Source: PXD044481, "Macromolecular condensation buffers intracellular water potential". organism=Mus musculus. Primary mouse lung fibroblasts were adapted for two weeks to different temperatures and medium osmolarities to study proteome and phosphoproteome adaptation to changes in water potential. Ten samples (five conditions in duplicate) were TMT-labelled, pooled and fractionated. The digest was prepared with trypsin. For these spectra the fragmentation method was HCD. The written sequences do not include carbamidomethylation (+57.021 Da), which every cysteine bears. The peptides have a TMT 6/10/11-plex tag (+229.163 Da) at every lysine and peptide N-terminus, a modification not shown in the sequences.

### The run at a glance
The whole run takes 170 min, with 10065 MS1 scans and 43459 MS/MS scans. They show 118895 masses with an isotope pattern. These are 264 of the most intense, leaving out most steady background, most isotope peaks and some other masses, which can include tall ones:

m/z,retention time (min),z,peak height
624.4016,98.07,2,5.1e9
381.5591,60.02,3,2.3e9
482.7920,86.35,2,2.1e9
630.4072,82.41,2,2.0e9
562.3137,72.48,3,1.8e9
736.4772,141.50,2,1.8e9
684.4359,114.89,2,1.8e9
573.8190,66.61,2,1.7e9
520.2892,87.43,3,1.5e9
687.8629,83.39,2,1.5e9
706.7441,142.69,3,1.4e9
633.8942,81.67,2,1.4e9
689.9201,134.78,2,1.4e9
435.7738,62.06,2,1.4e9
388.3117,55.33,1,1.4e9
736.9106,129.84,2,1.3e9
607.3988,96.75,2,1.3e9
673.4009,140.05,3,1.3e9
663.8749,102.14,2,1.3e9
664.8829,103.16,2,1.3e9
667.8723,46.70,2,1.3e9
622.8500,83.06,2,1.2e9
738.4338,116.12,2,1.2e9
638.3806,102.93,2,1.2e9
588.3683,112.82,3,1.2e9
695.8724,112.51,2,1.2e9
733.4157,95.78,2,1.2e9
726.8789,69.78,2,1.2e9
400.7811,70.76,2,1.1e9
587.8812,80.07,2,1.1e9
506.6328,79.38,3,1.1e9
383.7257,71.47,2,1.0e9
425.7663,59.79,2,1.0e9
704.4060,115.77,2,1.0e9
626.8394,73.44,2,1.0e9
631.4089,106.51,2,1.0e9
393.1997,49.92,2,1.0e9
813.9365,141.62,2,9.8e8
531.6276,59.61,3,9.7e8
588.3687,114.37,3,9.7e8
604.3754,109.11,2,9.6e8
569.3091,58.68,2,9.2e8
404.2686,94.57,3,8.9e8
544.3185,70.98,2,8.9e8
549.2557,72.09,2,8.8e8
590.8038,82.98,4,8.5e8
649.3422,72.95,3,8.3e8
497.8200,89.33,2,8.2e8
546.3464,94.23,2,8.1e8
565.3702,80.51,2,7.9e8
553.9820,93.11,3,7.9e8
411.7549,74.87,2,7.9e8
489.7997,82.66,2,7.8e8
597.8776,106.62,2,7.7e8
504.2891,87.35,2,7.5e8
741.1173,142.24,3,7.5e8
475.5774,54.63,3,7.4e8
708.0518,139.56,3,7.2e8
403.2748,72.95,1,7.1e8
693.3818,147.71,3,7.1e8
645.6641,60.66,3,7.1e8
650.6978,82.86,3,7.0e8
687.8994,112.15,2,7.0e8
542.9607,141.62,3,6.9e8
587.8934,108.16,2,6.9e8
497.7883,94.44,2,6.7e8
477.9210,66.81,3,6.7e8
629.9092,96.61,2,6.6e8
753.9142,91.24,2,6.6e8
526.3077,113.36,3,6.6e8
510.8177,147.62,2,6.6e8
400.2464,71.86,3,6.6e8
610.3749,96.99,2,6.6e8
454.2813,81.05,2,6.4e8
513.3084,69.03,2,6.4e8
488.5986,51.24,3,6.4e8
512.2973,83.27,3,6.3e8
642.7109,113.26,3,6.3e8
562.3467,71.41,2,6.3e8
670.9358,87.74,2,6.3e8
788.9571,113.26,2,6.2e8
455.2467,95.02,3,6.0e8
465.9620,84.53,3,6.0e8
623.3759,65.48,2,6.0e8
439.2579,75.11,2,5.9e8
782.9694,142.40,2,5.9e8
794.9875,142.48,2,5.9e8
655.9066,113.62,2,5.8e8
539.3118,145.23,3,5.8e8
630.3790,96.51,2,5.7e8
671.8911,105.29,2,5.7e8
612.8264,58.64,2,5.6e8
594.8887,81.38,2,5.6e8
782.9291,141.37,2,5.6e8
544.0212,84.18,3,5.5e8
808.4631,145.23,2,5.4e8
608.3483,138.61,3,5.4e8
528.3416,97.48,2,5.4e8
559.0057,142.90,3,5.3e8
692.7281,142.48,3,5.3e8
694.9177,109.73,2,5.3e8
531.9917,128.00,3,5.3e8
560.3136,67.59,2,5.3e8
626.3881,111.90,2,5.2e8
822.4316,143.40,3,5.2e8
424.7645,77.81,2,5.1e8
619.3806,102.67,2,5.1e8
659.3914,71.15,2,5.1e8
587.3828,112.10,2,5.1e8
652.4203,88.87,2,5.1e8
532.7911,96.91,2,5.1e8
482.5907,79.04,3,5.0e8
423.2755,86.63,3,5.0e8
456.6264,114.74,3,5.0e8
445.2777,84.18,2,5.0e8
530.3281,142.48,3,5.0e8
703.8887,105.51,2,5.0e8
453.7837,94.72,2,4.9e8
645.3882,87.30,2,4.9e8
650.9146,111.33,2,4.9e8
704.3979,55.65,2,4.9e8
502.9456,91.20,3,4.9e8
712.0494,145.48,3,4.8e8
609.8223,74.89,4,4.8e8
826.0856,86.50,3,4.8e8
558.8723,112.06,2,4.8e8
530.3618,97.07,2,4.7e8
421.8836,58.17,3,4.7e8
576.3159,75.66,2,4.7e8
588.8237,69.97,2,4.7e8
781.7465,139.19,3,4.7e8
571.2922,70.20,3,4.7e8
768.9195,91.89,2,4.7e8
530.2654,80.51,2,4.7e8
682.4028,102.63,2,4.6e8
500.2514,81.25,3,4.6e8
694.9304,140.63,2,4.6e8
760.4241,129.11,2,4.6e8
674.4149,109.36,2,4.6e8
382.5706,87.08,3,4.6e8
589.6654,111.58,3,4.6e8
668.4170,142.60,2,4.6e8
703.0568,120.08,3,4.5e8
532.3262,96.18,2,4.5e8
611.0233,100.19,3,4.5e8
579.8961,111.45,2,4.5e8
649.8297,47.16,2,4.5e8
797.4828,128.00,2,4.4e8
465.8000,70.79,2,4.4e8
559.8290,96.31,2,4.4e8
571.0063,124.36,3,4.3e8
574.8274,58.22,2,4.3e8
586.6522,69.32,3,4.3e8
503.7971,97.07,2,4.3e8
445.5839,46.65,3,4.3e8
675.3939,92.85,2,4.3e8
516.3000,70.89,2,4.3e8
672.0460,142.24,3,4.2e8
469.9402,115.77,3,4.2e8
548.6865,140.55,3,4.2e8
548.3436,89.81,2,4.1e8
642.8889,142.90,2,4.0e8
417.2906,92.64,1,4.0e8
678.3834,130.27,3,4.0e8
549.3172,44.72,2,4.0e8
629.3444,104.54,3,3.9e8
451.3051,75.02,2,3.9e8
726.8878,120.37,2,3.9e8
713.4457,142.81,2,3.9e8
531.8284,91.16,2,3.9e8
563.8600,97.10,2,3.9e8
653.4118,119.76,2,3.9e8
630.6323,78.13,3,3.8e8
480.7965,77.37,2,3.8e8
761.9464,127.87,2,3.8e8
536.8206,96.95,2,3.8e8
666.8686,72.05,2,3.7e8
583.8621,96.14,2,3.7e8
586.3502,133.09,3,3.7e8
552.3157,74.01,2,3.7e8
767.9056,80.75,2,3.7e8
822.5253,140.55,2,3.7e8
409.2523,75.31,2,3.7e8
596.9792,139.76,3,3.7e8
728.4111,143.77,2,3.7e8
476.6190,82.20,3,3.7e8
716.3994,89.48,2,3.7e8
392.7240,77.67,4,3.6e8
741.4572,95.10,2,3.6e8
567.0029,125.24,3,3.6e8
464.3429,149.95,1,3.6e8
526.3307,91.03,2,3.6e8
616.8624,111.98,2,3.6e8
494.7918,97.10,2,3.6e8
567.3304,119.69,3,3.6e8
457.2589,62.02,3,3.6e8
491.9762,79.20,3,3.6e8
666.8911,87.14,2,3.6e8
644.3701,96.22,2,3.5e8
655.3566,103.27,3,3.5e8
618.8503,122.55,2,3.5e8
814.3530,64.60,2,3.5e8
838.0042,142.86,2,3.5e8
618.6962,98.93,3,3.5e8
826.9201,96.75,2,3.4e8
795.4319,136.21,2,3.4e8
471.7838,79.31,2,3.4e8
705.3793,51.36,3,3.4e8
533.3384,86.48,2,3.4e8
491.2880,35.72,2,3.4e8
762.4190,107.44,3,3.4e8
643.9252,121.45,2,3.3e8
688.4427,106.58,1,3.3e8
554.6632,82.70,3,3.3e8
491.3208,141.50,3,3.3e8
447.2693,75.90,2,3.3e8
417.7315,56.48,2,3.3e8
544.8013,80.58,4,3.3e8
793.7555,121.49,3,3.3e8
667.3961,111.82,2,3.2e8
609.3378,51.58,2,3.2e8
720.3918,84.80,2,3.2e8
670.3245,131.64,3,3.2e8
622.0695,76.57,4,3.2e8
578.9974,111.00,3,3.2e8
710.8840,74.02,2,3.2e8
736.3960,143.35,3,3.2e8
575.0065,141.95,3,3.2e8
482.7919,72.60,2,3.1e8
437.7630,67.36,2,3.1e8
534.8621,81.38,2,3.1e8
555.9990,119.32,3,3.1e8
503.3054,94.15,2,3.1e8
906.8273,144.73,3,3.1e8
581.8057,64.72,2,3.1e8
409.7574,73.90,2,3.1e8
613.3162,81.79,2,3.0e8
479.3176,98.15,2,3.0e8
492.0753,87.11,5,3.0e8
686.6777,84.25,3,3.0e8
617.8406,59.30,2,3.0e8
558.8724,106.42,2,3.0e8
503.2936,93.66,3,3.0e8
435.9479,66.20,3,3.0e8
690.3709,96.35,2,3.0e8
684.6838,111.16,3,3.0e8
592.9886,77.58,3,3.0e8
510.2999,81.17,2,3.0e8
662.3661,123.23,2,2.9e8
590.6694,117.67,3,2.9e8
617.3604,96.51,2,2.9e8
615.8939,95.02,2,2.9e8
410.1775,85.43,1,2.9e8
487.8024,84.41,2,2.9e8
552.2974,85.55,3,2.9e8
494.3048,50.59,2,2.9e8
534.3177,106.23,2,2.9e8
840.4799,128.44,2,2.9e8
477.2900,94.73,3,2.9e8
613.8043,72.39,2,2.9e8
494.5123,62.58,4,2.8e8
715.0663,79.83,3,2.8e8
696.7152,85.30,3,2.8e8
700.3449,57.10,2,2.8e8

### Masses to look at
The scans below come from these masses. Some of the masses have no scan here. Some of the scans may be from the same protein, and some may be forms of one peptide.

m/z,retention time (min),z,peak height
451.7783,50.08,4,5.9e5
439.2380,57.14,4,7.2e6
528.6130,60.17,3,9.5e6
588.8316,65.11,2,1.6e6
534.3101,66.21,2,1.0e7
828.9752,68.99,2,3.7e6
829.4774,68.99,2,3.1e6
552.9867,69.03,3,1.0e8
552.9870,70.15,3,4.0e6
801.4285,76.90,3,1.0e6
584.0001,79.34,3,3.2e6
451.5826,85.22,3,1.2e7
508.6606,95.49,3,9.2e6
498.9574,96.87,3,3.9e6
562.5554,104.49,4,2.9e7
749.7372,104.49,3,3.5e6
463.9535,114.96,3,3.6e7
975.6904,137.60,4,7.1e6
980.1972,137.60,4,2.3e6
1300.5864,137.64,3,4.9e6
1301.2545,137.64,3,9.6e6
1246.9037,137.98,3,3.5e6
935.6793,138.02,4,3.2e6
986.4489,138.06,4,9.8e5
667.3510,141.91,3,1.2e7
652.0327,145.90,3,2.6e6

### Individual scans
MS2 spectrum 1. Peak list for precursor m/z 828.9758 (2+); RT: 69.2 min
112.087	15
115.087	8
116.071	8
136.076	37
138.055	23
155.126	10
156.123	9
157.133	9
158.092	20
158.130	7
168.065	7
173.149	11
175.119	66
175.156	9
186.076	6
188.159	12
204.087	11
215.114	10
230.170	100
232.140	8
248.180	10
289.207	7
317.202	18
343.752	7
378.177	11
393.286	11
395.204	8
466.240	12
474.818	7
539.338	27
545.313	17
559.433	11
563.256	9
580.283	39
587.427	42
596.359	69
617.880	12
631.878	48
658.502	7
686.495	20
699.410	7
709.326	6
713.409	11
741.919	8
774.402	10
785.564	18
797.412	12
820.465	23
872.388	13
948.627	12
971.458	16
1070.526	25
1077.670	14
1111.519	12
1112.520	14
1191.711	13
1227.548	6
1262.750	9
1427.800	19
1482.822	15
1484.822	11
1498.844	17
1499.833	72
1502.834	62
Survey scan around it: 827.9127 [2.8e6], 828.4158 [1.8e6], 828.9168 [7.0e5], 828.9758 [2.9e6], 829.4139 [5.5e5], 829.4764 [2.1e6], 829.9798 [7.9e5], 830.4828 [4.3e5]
Candidates, best first:
* KVVYENAYGR (0.99)
Labelled peaks:
tag ion	230.170
b6++	596.359
y1+	175.119
b7++	631.878
b1+	587.427
y5+	580.283
imm. Y	136.076
b5++	539.338
y9+	1070.526
precursor-NH3++	820.465
y1-NH3+	158.092
b2+	686.495
b3+	785.564
y8+	971.458
imm. R-NH3	112.087
b9+	1482.822
b5+	1077.670
y7+	872.388
b6+	1191.711
b4+	948.627
y4+	466.240
b8++	713.409
y3-NH3+	378.177
a1+	559.433
y2-NH3+	215.114
b7+	1262.750
y5-NH3+	563.256
b9++	741.919
y2+	232.140
y3+	395.204
a2+	658.502
y6+	709.326

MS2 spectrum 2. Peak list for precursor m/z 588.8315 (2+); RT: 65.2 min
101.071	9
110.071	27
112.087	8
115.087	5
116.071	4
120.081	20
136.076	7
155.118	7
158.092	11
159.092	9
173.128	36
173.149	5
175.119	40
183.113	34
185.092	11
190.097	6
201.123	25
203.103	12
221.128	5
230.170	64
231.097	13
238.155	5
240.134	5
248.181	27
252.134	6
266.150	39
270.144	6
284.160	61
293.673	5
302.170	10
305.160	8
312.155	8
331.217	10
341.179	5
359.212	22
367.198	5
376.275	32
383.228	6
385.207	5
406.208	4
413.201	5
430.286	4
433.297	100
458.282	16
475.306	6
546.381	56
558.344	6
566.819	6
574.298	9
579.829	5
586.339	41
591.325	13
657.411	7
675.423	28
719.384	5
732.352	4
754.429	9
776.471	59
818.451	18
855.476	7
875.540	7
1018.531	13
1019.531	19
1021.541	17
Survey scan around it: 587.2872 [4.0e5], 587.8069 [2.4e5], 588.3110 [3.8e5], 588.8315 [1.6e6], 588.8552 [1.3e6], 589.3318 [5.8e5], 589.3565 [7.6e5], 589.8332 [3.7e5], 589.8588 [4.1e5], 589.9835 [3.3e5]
Candidates, best first:
* EVQPATFR (0.99)
Labelled peaks:
tag ion	230.170
b3+	586.339
y1+	175.119
b1+	359.212
imm. F	120.081
y7+	818.451
b2+	458.282
y5+	591.325
y1-NH3+	158.092
a1+	331.217
b5+	754.429
y5-NH3+	574.298
imm. Q	101.071
y2-NH3+	305.160
imm. R-NH3	112.087
b6+	855.476
internal PAT	270.144
a3+	558.344
internal PAT-H2O	252.134
y6+	719.384
precursor-H2O++	579.829
a2+	430.286
y3-NH3+	406.208

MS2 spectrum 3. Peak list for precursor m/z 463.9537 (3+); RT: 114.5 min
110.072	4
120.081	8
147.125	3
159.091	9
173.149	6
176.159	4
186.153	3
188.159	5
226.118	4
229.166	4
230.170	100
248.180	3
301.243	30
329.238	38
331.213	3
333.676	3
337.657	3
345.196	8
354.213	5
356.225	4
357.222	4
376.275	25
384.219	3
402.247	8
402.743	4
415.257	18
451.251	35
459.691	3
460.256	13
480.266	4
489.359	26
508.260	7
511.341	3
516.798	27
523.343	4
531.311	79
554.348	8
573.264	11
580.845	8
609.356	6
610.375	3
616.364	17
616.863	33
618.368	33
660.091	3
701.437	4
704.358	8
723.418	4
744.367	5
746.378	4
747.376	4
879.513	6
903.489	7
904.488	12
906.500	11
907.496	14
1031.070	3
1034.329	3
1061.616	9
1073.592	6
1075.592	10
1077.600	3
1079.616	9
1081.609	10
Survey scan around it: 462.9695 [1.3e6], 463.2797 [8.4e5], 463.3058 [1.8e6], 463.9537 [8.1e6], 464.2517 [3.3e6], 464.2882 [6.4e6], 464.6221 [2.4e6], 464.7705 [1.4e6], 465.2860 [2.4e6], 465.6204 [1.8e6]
Candidates, best first:
* VPAGLPDLK plus a sodium ion in place of a proton (+21.982 Da), site not determined (0.90)
Labelled peaks:
tag ion	230.170
y8++	531.311
b1+	329.238
a1+	301.243
y2+	489.359
y1+	376.275
internal PAGLPD[+21.9819]	573.264
y8+	1061.616
b4+	554.348
internal PAG	226.118
y4+	723.418

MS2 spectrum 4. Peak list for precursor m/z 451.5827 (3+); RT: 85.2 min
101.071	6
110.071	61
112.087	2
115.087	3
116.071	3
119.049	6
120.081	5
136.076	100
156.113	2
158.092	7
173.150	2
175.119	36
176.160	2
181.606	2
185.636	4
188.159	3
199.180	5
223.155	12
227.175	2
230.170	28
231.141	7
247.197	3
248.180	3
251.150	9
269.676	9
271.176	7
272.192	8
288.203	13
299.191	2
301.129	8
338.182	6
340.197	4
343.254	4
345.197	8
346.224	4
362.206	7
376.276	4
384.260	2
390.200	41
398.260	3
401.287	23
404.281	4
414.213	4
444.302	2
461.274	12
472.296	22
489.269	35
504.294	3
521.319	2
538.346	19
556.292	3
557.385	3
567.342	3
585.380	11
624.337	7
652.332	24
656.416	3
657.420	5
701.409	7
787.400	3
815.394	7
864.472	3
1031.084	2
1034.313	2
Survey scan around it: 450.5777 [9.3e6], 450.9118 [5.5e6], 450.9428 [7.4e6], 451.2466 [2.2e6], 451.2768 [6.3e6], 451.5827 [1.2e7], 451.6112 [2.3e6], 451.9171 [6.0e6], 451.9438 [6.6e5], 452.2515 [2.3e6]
Candidates, best first:
* CVYYHILR (0.99)
Labelled peaks:
imm. Y	136.076
imm. H	110.071
b1+	390.200
y1+	175.119
b2+	489.269
tag ion	230.170
b3+	652.332
y3+	401.287
y4+	538.346
y2+	288.203
a2+	461.274
internal HI-CO	223.155
y4++	269.676
internal HI	251.150
internal YH	301.129
y5+	701.409
a1+	362.206
a3+	624.337
y1-NH3+	158.092
b4+	815.394
y2-NH3+	271.176
internal IL-CO	199.180
internal YHI	414.213
a4+	787.400
y6+	864.472
y4-NH3+	521.319
imm. R-NH3	112.087
internal IL	227.175
y3-NH3+	384.260

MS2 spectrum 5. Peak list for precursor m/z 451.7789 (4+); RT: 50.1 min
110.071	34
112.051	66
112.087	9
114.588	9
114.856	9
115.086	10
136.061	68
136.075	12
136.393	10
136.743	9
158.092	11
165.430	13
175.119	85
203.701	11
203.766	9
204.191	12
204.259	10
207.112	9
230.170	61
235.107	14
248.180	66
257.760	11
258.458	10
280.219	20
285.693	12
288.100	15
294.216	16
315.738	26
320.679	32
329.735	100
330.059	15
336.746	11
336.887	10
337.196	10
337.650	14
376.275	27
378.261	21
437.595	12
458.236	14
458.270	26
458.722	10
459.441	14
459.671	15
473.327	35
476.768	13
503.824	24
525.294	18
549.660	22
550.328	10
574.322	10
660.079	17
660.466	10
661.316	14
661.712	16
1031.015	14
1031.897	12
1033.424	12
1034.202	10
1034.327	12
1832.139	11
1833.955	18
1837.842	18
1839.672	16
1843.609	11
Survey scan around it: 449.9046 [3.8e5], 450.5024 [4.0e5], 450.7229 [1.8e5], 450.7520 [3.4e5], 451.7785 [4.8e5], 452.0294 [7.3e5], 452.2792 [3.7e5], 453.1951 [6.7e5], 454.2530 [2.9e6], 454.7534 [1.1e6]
Candidates, best first:
* KAPPPGPSRPSVR (0.99)
Labelled peaks:
b2++	329.735
y1+	175.119
tag ion	230.170
y4+	458.270
b6++	503.824
b3++	378.261
y10++	525.294
b1++	294.216
y9++	476.768
y1-NH3+	158.092
imm. R-NH3	112.087

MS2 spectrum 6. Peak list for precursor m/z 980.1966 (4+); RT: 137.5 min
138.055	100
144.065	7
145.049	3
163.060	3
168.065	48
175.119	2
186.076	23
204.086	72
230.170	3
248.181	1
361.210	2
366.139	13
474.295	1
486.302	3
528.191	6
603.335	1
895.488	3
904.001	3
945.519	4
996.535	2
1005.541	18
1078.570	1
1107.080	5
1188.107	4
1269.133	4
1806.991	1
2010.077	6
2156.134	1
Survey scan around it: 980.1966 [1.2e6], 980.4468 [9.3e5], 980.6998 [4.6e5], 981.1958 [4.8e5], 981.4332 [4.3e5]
Candidates, best first: none found

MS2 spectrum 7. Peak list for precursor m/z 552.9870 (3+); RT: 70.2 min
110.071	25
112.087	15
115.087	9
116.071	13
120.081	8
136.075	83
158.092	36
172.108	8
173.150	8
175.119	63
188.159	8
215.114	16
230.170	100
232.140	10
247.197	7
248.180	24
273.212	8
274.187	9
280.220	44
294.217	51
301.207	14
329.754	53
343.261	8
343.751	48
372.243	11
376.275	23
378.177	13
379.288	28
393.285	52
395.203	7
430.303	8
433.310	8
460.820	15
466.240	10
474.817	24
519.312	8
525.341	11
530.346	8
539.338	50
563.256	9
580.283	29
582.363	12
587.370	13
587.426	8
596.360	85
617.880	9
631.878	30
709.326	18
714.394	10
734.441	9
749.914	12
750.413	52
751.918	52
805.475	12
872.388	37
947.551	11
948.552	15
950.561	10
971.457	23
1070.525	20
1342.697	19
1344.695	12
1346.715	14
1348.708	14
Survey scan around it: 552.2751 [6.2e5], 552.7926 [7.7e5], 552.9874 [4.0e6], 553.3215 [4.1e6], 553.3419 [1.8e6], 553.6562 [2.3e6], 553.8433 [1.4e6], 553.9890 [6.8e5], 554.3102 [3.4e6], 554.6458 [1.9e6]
Same neutral mass as scan 1, in a different charge state. Recurring here: scan 1's y2+, y3+, y4+, y5+, y6+, y7+, y8+ and y9+.
Candidates, best first:
* KVVYENAYGR (0.99)
Labelled peaks:
tag ion	230.170
b6++	596.360
imm. Y	136.075
y1+	175.119
b3++	393.285
b1++	294.217
b5++	539.338
b2++	343.751
y7+	872.388
y1-NH3+	158.092
b7++	631.878
y5+	580.283
b4++	474.817
y8+	971.457
y9+	1070.525
y6+	709.326
y2-NH3+	215.114
imm. R-NH3	112.087
y3-NH3+	378.177
y2+	232.140
y4+	466.240
y5-NH3+	563.256
b1+	587.426
y3+	395.203
Likely co-fragmented peptide: AAFGPGK (2+), giving b2+ 372.243, y1+ 376.275, b3+ 519.312, y3+ 530.346, y4+ 587.370, y5+ 734.441, y6+ 805.475

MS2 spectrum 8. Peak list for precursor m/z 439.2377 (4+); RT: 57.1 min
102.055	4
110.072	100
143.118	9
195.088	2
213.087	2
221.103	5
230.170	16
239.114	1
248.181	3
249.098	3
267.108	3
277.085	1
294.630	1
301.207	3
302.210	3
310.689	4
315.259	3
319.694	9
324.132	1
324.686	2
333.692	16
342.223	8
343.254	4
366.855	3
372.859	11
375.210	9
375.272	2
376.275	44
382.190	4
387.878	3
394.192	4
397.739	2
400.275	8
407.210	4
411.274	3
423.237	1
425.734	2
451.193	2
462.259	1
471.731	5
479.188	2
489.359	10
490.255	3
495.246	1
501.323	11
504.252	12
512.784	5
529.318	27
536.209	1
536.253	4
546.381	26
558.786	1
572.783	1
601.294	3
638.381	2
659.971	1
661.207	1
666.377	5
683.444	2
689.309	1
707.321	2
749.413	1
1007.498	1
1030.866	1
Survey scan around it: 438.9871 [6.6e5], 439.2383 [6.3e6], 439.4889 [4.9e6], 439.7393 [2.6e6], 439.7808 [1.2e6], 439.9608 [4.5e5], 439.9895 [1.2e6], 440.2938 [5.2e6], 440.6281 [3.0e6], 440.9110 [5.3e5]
Candidates, best first:
* IGEHM[+15.9949]EEHGIK (0.99)
Labelled peaks:
imm. H	110.072
y1+	376.275
b3+	529.318
y3+	546.381
tag ion	230.170
b4++	333.692
a3+	501.323
y2+	489.359
b2+	400.275
y4++	342.223
b4+	666.377
b6++	471.731
b7++	536.253
imm. E	102.055
b5++	407.210
b1+	343.254
internal EH	267.108
a1+	315.259
internal EH-H2O	249.098
b4-H2O++	324.686
y4+	683.444
a4+	638.381
internal HG	195.088
y5-H2O++	397.739
b7-CH4SO+	1007.498
b5-CH4SO+	749.413
internal GEH	324.132
precursor-CH4SO++++	423.237
y6-H2O++	462.259
internal EH-CO	239.114
internal M[+15.9949]E	277.085

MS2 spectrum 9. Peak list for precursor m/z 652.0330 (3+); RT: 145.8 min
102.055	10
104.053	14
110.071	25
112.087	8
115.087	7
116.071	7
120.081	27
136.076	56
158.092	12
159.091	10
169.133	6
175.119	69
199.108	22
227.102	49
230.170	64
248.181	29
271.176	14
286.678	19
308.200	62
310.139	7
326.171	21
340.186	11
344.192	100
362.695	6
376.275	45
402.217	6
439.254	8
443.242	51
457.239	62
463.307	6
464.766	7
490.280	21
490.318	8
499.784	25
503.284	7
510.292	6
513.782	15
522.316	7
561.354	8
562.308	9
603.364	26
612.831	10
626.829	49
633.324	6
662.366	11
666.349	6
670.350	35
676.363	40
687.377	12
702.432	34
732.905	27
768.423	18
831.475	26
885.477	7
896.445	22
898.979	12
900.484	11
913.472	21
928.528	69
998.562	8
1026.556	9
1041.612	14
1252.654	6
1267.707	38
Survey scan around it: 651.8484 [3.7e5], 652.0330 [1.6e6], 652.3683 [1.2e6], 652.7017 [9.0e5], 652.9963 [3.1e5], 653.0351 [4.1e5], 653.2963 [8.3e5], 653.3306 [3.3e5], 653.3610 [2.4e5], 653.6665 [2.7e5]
Candidates, best first:
* WRDPELPEVLAMLR (0.99)
Labelled peaks:
b3++	344.192
y8+	928.528
y1+	175.119
tag ion	230.170
b5++	457.239
internal PE	227.102
b8++	626.829
b9++	676.363
y11+	1267.707
b3-NH3+	670.350
y6+	702.432
b10++	732.905
y5+	603.364
y7+	831.475
internal PE-CO	199.108
b5-NH3+	896.445
b5+	913.472
y4+	490.280
internal PEV	326.171
b2++	286.678
b11++	768.423
b6++	513.782
y2-NH3+	271.176
y9+	1041.612
imm. M	104.053
b3+	687.377
y1-NH3+	158.092
internal PEL	340.186
imm. E	102.055
imm. W	159.091
b7++	562.308
b6+	1026.556
a6+	998.562
imm. R-NH3	112.087
internal LPEV	439.254
a5+	885.477
y8++	464.766
b8+	1252.654
y3-NH3+	402.217
internal PEVLA	510.292

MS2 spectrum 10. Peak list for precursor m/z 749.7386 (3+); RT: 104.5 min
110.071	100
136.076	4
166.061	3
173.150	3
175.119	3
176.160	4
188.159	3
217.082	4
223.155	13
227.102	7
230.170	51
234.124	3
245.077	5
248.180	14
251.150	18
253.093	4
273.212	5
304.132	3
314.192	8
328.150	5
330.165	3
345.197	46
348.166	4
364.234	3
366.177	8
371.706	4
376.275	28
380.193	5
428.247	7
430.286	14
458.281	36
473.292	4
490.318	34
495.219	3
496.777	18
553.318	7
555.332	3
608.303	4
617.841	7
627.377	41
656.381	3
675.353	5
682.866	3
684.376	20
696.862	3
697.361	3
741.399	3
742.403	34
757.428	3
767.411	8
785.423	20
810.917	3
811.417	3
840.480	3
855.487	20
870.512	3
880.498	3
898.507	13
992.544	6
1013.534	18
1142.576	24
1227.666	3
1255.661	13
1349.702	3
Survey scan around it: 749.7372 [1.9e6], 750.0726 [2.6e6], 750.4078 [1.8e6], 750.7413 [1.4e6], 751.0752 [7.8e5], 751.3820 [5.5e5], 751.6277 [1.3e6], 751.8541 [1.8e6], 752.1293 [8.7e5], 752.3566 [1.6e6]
Candidates, best first:
* DLPETLDELHLDHNK (0.99)
Labelled peaks:
imm. H	110.071
tag ion	230.170
b1+	345.197
y3+	627.377
b2+	458.281
y4+	742.403
y2+	490.318
y1+	376.275
b8+	1142.576
y5+	855.487
b4+	684.376
b5+	785.423
y6++	496.777
b7+	1013.534
internal LH	251.150
a2+	430.286
internal LH-CO	223.155
b9+	1255.661
b6+	898.507
internal HLD	366.177
y3++	314.192
b5-H2O+	767.411
y7++	553.318
y5++	428.247
internal PE	227.102
y8++	617.841
y6+	992.544
internal PET	328.150
internal ELH	380.193
y9++	675.353
internal DE	245.077
internal DH	253.093
internal DE-CO	217.082
y4++	371.706
y2-NH3+	473.292
a4+	656.381
b10++ iso1	697.361
b12++ iso1	811.417
b10++	696.862
internal LHL	364.234
a5+	757.428
a6+	870.512
b12++	810.917
internal DELH	495.219
b6-H2O+	880.498
b3+	555.332
y9+	1349.702
a9+	1227.666
internal TLD	330.165

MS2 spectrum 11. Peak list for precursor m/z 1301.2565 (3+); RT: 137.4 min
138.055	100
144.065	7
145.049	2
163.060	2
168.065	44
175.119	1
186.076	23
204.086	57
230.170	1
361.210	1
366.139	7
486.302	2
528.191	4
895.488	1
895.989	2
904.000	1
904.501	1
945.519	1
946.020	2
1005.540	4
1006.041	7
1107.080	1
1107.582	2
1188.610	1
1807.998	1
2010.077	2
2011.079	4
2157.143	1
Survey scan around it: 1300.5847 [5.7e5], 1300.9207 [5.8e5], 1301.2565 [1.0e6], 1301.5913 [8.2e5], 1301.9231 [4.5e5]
Candidates, best first:
* MIENGSLSFLPTLR, glycosylated (about 2093 Da of glycan, composition uncertain), taking the precursor as the M+2 isotope peak (0.90)
Labelled peaks:
HexNAc fragment	138.055
HexNAc	204.086
HexNAc-2H2O	168.065
HexNAc-H2O	186.076
HexHexNAc	366.139
Y1++ iso1	1006.041
HexNAc fragment	144.065
Y1++	1005.540
Y1+ iso1	2011.079
Hex2HexNAc	528.191
Y1+	2010.077
Y2++ iso1	1107.582
y4+	486.302
tag ion	230.170
Y0++ iso1	904.501
y1+	175.119
Y2++	1107.080
b1+	361.210
Y0++	904.000

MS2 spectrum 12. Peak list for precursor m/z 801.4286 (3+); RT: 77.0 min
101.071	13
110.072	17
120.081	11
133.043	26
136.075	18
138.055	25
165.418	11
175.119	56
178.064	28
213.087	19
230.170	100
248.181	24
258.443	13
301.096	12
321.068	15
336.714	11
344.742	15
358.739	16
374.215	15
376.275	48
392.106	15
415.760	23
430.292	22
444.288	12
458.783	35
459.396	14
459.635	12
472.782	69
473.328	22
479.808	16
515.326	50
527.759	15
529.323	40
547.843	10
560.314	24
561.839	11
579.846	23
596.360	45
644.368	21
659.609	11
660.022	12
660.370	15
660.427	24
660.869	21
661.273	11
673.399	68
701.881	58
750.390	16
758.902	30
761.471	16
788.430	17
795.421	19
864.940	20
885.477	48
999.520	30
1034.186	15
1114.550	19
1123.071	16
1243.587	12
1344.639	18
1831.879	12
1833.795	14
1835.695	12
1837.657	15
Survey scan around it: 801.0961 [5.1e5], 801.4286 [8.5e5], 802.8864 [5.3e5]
Candidates, best first:
* KENNLTEDNPDLSVAQR isolated at M+1 (0.99)
Labelled peaks:
tag ion	230.170
b4++	472.782
y6+	673.399
b8++	701.881
y1+	175.119
y8+	885.477
b5++	529.323
y9+	999.520
b9++	758.902
y5+	560.314
b6++	579.846
b3++	415.760
b7++	644.368
b11++	864.940
internal PD	213.087
y10+	1114.550
precursor-NH3+++	795.421
y12+	1344.639
y7+	788.430
b2++	358.739
b9-NH3++	750.390
y3+	374.215
imm. Q	101.071
y11+	1243.587

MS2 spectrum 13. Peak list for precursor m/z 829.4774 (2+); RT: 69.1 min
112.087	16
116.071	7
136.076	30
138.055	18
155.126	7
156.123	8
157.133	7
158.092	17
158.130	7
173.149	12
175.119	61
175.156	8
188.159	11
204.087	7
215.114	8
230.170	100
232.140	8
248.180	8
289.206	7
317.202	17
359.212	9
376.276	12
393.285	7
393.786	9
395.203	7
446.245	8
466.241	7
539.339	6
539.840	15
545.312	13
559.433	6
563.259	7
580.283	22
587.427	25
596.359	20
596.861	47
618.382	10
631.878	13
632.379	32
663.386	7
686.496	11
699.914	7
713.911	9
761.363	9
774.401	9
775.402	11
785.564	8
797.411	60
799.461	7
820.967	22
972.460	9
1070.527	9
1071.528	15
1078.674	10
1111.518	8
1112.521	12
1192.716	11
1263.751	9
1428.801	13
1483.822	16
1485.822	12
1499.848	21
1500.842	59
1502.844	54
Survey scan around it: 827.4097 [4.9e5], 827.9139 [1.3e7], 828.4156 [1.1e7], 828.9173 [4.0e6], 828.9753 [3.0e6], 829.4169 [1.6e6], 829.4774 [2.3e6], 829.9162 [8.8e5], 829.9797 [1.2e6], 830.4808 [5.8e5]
Candidates, best first:
* KVVYENAYGR isolated at M+1 (0.99)
Labelled peaks:
tag ion	230.170
y1+	175.119
b6++ iso1	596.861
b7++ iso1	632.379
imm. Y	136.076
b1+	587.427
y5+	580.283
b6++	596.359
y1-NH3+	158.092
imm. R-NH3	112.087
y9+ iso1	1071.528
b5++ iso1	539.840
b7++	631.878
b2+	686.496
y9+	1070.527
y2+	232.140
b3+	785.564
y2-NH3+	215.114
y4+	466.241
y5-NH3+	563.259
y3+	395.203
a1+	559.433
b5++	539.339

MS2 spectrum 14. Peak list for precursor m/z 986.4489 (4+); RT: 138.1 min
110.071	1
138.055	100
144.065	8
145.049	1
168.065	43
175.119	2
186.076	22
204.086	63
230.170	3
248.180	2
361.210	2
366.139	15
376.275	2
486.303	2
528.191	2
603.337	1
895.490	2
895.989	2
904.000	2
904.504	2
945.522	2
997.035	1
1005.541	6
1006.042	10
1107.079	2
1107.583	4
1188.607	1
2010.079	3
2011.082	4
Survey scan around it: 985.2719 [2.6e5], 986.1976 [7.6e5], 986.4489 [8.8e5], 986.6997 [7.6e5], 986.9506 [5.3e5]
Candidates, best first:
* MIENGSLSFLPTLR, glycosylated (about 2134 Da of glycan, composition uncertain), taking the precursor as the M+2 isotope peak (0.90)
Labelled peaks:
HexNAc fragment	138.055
HexNAc	204.086
HexNAc-2H2O	168.065
HexNAc-H2O	186.076
HexHexNAc	366.139
Y1++ iso1	1006.042
HexNAc fragment	144.065
Y1++	1005.541
Y2++ iso1	1107.583
Y1+ iso1	2011.082
tag ion	230.170
Y1+	2010.079
Y2++	1107.079
Hex2HexNAc	528.191
y1+	175.119
y4+	486.303
Y0++ iso1	904.504
b1+	361.210
Y0++	904.000
b3+	603.337

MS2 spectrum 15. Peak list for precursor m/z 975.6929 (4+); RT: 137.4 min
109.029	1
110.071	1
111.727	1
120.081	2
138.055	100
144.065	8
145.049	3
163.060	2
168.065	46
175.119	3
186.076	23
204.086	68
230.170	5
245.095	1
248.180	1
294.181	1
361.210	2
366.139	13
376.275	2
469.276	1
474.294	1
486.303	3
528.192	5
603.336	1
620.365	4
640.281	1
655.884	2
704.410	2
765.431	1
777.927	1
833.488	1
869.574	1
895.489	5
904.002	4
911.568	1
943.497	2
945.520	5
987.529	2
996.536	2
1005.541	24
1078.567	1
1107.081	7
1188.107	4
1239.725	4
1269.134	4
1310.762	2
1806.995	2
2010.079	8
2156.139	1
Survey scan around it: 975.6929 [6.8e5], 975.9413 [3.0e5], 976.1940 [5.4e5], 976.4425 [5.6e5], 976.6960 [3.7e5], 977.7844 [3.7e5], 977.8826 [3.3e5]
Candidates, best first:
* MIEN[+2092.7452]GSLSFLPTLR (0.90)
Labelled peaks:
HexNAc fragment	138.055
HexNAc	204.086
HexNAc-2H2O	168.065
Y1++	1005.541
HexNAc-H2O	186.076
HexHexNAc	366.139
Y1+	2010.079
HexNAc fragment	144.065
Y2++	1107.081
Hex2HexNAc	528.192
tag ion	230.170
Y0++	904.002
Y3++	1188.107
Y4++	1269.134
y4+	486.303
y1+	175.119
Y0+	1806.995
b1+	361.210
imm. F	120.081
b3+	603.336
Y1+Fuc+	2156.139
b2+	474.294
y7+	833.488
Y1+Fuc++	1078.567
y4-NH3+	469.276

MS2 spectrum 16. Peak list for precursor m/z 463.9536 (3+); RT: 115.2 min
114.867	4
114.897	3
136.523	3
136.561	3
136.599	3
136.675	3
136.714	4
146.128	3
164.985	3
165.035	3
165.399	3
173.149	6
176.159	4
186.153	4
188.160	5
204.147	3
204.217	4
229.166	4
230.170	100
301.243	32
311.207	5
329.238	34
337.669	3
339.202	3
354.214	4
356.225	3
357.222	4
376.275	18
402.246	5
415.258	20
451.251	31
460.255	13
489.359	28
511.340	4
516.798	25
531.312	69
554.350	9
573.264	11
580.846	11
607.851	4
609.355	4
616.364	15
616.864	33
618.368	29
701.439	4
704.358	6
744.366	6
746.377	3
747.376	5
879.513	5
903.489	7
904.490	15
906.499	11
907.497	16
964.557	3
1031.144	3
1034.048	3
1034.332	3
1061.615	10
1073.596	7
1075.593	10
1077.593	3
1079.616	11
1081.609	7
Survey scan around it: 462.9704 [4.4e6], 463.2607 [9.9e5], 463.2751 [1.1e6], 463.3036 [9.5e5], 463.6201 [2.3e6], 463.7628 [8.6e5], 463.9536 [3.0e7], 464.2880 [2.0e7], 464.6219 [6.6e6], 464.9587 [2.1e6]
The same precursor as scan 3. The peaks in common include scan 3's b1+, b4+, y1+, y2+, y8+ and y8++.
Candidates, best first:
* VPAGLPDLK with a sodium ion in place of a proton (+21.982 Da); the site is not settled (0.90)
Labelled peaks:
tag ion	230.170
y8++	531.312
b1+	329.238
a1+	301.243
y2+	489.359
y1+	376.275
internal PAGLPD[+21.9819]	573.264
y8+	1061.615
b4+	554.350
internal PAGL	339.202
y7+	964.557

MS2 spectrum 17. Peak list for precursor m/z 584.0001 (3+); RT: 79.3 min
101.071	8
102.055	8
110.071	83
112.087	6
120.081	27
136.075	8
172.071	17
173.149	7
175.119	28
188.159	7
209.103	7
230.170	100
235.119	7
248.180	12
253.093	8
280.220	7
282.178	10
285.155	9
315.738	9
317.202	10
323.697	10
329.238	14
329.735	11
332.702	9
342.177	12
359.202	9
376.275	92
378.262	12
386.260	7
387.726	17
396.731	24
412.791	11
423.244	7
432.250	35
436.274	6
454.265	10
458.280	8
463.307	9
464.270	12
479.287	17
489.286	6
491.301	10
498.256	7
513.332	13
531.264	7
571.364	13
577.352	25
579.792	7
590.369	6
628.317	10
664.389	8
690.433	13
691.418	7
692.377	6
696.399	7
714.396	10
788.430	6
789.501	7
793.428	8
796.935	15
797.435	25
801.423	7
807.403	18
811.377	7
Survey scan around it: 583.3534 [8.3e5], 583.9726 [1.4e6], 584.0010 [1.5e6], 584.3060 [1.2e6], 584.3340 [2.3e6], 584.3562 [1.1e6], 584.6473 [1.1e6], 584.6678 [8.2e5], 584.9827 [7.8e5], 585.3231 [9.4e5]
Candidates, best first:
* SFLSESGPKPSR (0.99)
Labelled peaks:
tag ion	230.170
y1+	175.119
imm. F	120.081
b3+	577.352
y7++	479.287
b2+	464.270
y3-NH3+	342.177
b1+	317.202
y3+	359.202
imm. E	102.055
b4+	664.389
b5+	793.428
b9++	696.399
imm. R-NH3	112.087
a2+	436.274

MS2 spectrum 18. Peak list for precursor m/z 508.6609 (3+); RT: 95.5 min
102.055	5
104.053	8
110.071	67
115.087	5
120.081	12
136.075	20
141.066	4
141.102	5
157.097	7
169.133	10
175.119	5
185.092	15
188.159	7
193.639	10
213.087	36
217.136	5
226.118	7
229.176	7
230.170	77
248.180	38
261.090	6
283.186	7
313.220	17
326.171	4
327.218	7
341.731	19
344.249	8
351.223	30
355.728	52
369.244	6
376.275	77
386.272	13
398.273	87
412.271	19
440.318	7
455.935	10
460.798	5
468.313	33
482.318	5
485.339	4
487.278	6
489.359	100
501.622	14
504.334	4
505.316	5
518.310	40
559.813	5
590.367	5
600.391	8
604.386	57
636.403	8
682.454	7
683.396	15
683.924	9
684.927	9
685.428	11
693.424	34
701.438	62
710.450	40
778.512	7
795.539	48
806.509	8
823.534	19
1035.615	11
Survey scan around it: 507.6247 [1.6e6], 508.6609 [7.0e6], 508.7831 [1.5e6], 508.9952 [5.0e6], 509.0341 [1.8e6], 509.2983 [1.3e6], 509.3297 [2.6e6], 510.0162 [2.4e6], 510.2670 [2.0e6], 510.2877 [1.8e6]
Candidates, best first:
* RVPAGLPDLK (0.99)
Labelled peaks:
y2+	489.359
tag ion	230.170
y1+	376.275
y4+	701.438
y3+	604.386
b5++	355.728
a6+	795.539
b5+	710.450
b8++	518.310
internal PD	213.087
b5-NH3+	693.424
b2-NH3+	468.313
y4++	351.223
b6++	412.271
b6+	823.534
internal PD-CO	185.092
b1+	386.272
b8+	1035.615
b1++	193.639
b6-NH3+	806.509
b4-NH3+	636.403
b4++	327.218
b3-NH3++	283.186
a5+	682.454
internal PAG	226.118
b7++	460.798
b2+	485.339
internal LPD	326.171

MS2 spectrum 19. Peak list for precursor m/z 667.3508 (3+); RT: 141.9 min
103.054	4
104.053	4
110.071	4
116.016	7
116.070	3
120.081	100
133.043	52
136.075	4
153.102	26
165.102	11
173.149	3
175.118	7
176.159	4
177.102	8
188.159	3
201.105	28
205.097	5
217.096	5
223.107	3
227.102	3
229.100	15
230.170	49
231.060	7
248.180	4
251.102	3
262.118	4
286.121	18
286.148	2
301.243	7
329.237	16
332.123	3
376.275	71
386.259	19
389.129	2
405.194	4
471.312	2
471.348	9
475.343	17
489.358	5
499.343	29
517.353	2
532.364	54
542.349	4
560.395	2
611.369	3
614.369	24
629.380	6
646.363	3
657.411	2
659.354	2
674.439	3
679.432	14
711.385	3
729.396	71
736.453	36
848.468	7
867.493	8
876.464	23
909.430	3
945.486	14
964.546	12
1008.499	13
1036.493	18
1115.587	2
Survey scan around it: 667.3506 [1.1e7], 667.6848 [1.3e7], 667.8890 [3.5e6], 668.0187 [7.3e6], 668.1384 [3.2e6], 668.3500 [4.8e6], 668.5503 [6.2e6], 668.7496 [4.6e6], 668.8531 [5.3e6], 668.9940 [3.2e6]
Candidates, best first:
* VGIN[+0.9840]DFCPMGFGVK (0.99)
Labelled peaks:
imm. F	120.081
b5+	729.396
y1+	376.275
y3+	532.364
imm. C(cam)	133.043
tag ion	230.170
y5+	736.453
b3+	499.343
internal PM-CO	201.105
b4+	614.369
b6+	876.464
b2+	386.259
internal PMG	286.121
b7+	1036.493
y2+	475.343
b1+	329.237
internal PM	229.100
y4+	679.432
a7+	1008.499
y7+	964.546
a3+	471.348
internal GF-CO	177.102
y6+	867.493
internal N[+0.9840]D	231.060
a6+	848.468
a1+	301.243
internal GF	205.097
internal GFG	262.118
imm. M	104.053
b5-H2O+	711.385
internal CPM	389.129

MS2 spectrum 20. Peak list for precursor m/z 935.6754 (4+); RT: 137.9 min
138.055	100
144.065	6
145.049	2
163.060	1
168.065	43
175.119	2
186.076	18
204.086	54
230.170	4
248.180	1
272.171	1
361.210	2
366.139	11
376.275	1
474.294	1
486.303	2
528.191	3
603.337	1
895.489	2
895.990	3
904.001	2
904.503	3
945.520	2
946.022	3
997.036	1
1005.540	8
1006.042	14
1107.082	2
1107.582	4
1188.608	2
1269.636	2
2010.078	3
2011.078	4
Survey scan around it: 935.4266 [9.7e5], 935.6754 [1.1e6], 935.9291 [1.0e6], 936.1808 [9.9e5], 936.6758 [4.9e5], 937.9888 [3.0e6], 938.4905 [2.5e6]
Candidates, best first:
* MIENGSLSFLPTLR carrying about 1931 Da of N-glycan of unsettled composition, taking the precursor as the M+2 isotope peak (0.90)
Labelled peaks:
HexNAc fragment	138.055
HexNAc	204.086
HexNAc-2H2O	168.065
HexNAc-H2O	186.076
Y1++ iso1	1006.042
HexHexNAc	366.139
Y1++	1005.540
HexNAc fragment	144.065
Y1+ iso1	2011.078
Y2++ iso1	1107.582
tag ion	230.170
Y1+	2010.078
Hex2HexNAc	528.191
Y0++ iso1	904.503
y4+	486.303
y1+	175.119
b1+	361.210
Y0++	904.001
Y2++	1107.082
b2+	474.294
b3+	603.337

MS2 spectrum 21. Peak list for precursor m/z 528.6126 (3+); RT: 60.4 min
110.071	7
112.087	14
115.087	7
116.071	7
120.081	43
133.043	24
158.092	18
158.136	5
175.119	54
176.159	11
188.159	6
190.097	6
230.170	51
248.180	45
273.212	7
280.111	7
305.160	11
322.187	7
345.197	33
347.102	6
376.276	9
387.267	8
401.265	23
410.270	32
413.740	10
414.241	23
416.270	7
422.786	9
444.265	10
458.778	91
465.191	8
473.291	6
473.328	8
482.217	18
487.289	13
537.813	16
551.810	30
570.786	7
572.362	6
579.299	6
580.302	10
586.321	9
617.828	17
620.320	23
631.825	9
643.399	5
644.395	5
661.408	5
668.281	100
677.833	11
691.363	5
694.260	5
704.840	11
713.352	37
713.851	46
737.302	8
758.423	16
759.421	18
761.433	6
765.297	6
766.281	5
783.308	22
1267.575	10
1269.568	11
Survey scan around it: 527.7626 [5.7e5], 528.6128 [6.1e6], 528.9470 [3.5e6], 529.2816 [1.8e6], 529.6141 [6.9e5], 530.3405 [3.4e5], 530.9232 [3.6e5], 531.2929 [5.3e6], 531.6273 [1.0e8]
Candidates, best first:
* DVKN[+0.9840]GECFR (0.99)
Labelled peaks:
y5+	668.281
b4++	458.778
y1+	175.119
tag ion	230.170
imm. F	120.081
b1+	345.197
b6++	551.810
imm. C(cam)	133.043
b3++	401.265
y8++	620.320
y6+	783.308
y1-NH3+	158.092
y3+	482.217
imm. R-NH3	112.087
b5++	487.289
y2-NH3+	305.160
b2+	444.265
b7++	631.825
y3-NH3+	465.191
y2+	322.187
y7++	570.786
a2+	416.270
internal GEC	347.102
internal VKN[+0.9840]	572.362
internal KN[+0.9840]	473.291
y6-H2O+	765.297
y6-NH3+	766.281

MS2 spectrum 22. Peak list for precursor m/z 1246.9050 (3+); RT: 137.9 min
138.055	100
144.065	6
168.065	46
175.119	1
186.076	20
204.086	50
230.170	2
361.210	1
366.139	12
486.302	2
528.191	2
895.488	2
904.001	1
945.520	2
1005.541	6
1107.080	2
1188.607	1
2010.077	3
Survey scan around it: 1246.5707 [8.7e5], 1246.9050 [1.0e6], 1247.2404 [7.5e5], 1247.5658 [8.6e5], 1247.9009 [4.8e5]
Candidates, best first:
* MIENGSLSFLPTLR carrying about 1931 Da of N-glycan of unsettled composition, taking the precursor as the M+1 isotope peak (0.90)
Labelled peaks:
HexNAc fragment	138.055
HexNAc	204.086
HexNAc-2H2O	168.065
HexNAc-H2O	186.076
HexHexNAc	366.139
HexNAc fragment	144.065
Y1++	1005.541
Y1+	2010.077
Hex2HexNAc	528.191
tag ion	230.170
Y2++	1107.080
y4+	486.302
b1+	361.210
y1+	175.119
Y0++	904.001

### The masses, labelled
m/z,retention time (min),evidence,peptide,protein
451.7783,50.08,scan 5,KAPPPGPSRPSVR,Arvcf
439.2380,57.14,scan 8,IGEHM[+15.9949]EEHGIK,Txnrd1
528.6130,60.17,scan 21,DVKN[+0.9840]GECFR,Gars1
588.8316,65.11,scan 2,EVQPATFR,Bgn
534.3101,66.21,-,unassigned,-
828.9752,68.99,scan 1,KVVYENAYGR,Txnrd1
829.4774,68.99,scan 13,KVVYENAYGR isolated at M+1,Txnrd1
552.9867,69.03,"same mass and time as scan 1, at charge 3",KVVYENAYGR,Txnrd1
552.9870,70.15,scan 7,KVVYENAYGR,Txnrd1
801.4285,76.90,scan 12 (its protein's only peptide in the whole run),KENNLTEDNPDLSVAQR isolated at M+1,Senp7 (rests on one peptide)
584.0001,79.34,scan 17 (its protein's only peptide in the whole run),SFLSESGPKPSR,Senp7 (rests on one peptide)
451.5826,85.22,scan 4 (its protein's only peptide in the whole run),CVYYHILR,Ecsit (rests on one peptide)
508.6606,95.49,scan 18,RVPAGLPDLK,Bgn
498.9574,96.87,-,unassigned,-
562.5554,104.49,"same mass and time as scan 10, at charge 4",DLPETLDELHLDHNK,Bgn (or a close relative)
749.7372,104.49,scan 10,DLPETLDELHLDHNK,Bgn (or a close relative)
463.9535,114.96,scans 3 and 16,VPAGLPDLK with a sodium ion in place of a proton (+21.982 Da) (unlocalised),Bgn
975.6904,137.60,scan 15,MIEN[+2092.7452]GSLSFLPTLR,Bgn
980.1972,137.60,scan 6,unassigned,-
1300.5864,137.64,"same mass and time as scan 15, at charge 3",MIEN[+2092.7452]GSLSFLPTLR,Bgn
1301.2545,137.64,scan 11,"MIENGSLSFLPTLR carrying about 2093 Da of N-glycan of unsettled composition, taking the precursor as the M+2 isotope peak",Bgn
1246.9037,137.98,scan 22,"MIENGSLSFLPTLR plus an N-glycan near 1931 Da; its composition is open, taking the precursor as the M+1 isotope peak",Bgn
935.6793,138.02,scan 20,"MIENGSLSFLPTLR carrying about 1931 Da of N-glycan of unsettled composition, taking the precursor as the M+2 isotope peak",Bgn
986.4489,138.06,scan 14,"MIENGSLSFLPTLR with an N-glycan of about 2134 Da, composition not settled, taking the precursor as the M+2 isotope peak",Bgn
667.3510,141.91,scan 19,VGIN[+0.9840]DFCPMGFGVK,Bgn
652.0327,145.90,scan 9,WRDPELPEVLAMLR,Arvcf

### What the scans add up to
- Scans 1, 7, 8 and 13: 2 peptides of Thioredoxin reductase 1, cytoplasmic (Txnrd1, Q9JMH6). These scans cover residues 238-247 and 350-360 of its 613 residues.
- Scans 2, 3, 10, 11, 14, 15, 16, 18, 19, 20 and 22: 6 peptides of Biglycan (Bgn, P28653). These scans cover residues 227-241, 268-281, 292-301, 316-329 and 347-354 of its 369 residues. 1 of the peptides could also come from a close relative.
- Scans 5 and 9: 2 peptides of Splicing regulator ARVCF (Arvcf, P98203). These scans cover residues 357-370 and 933-945 of its 962 residues.
- Scans 12 and 17: 2 peptides of Sentrin-specific protease 7 (Senp7, Q8BUH8). These scans cover residues 214-225 and 802-818 of its 1037 residues.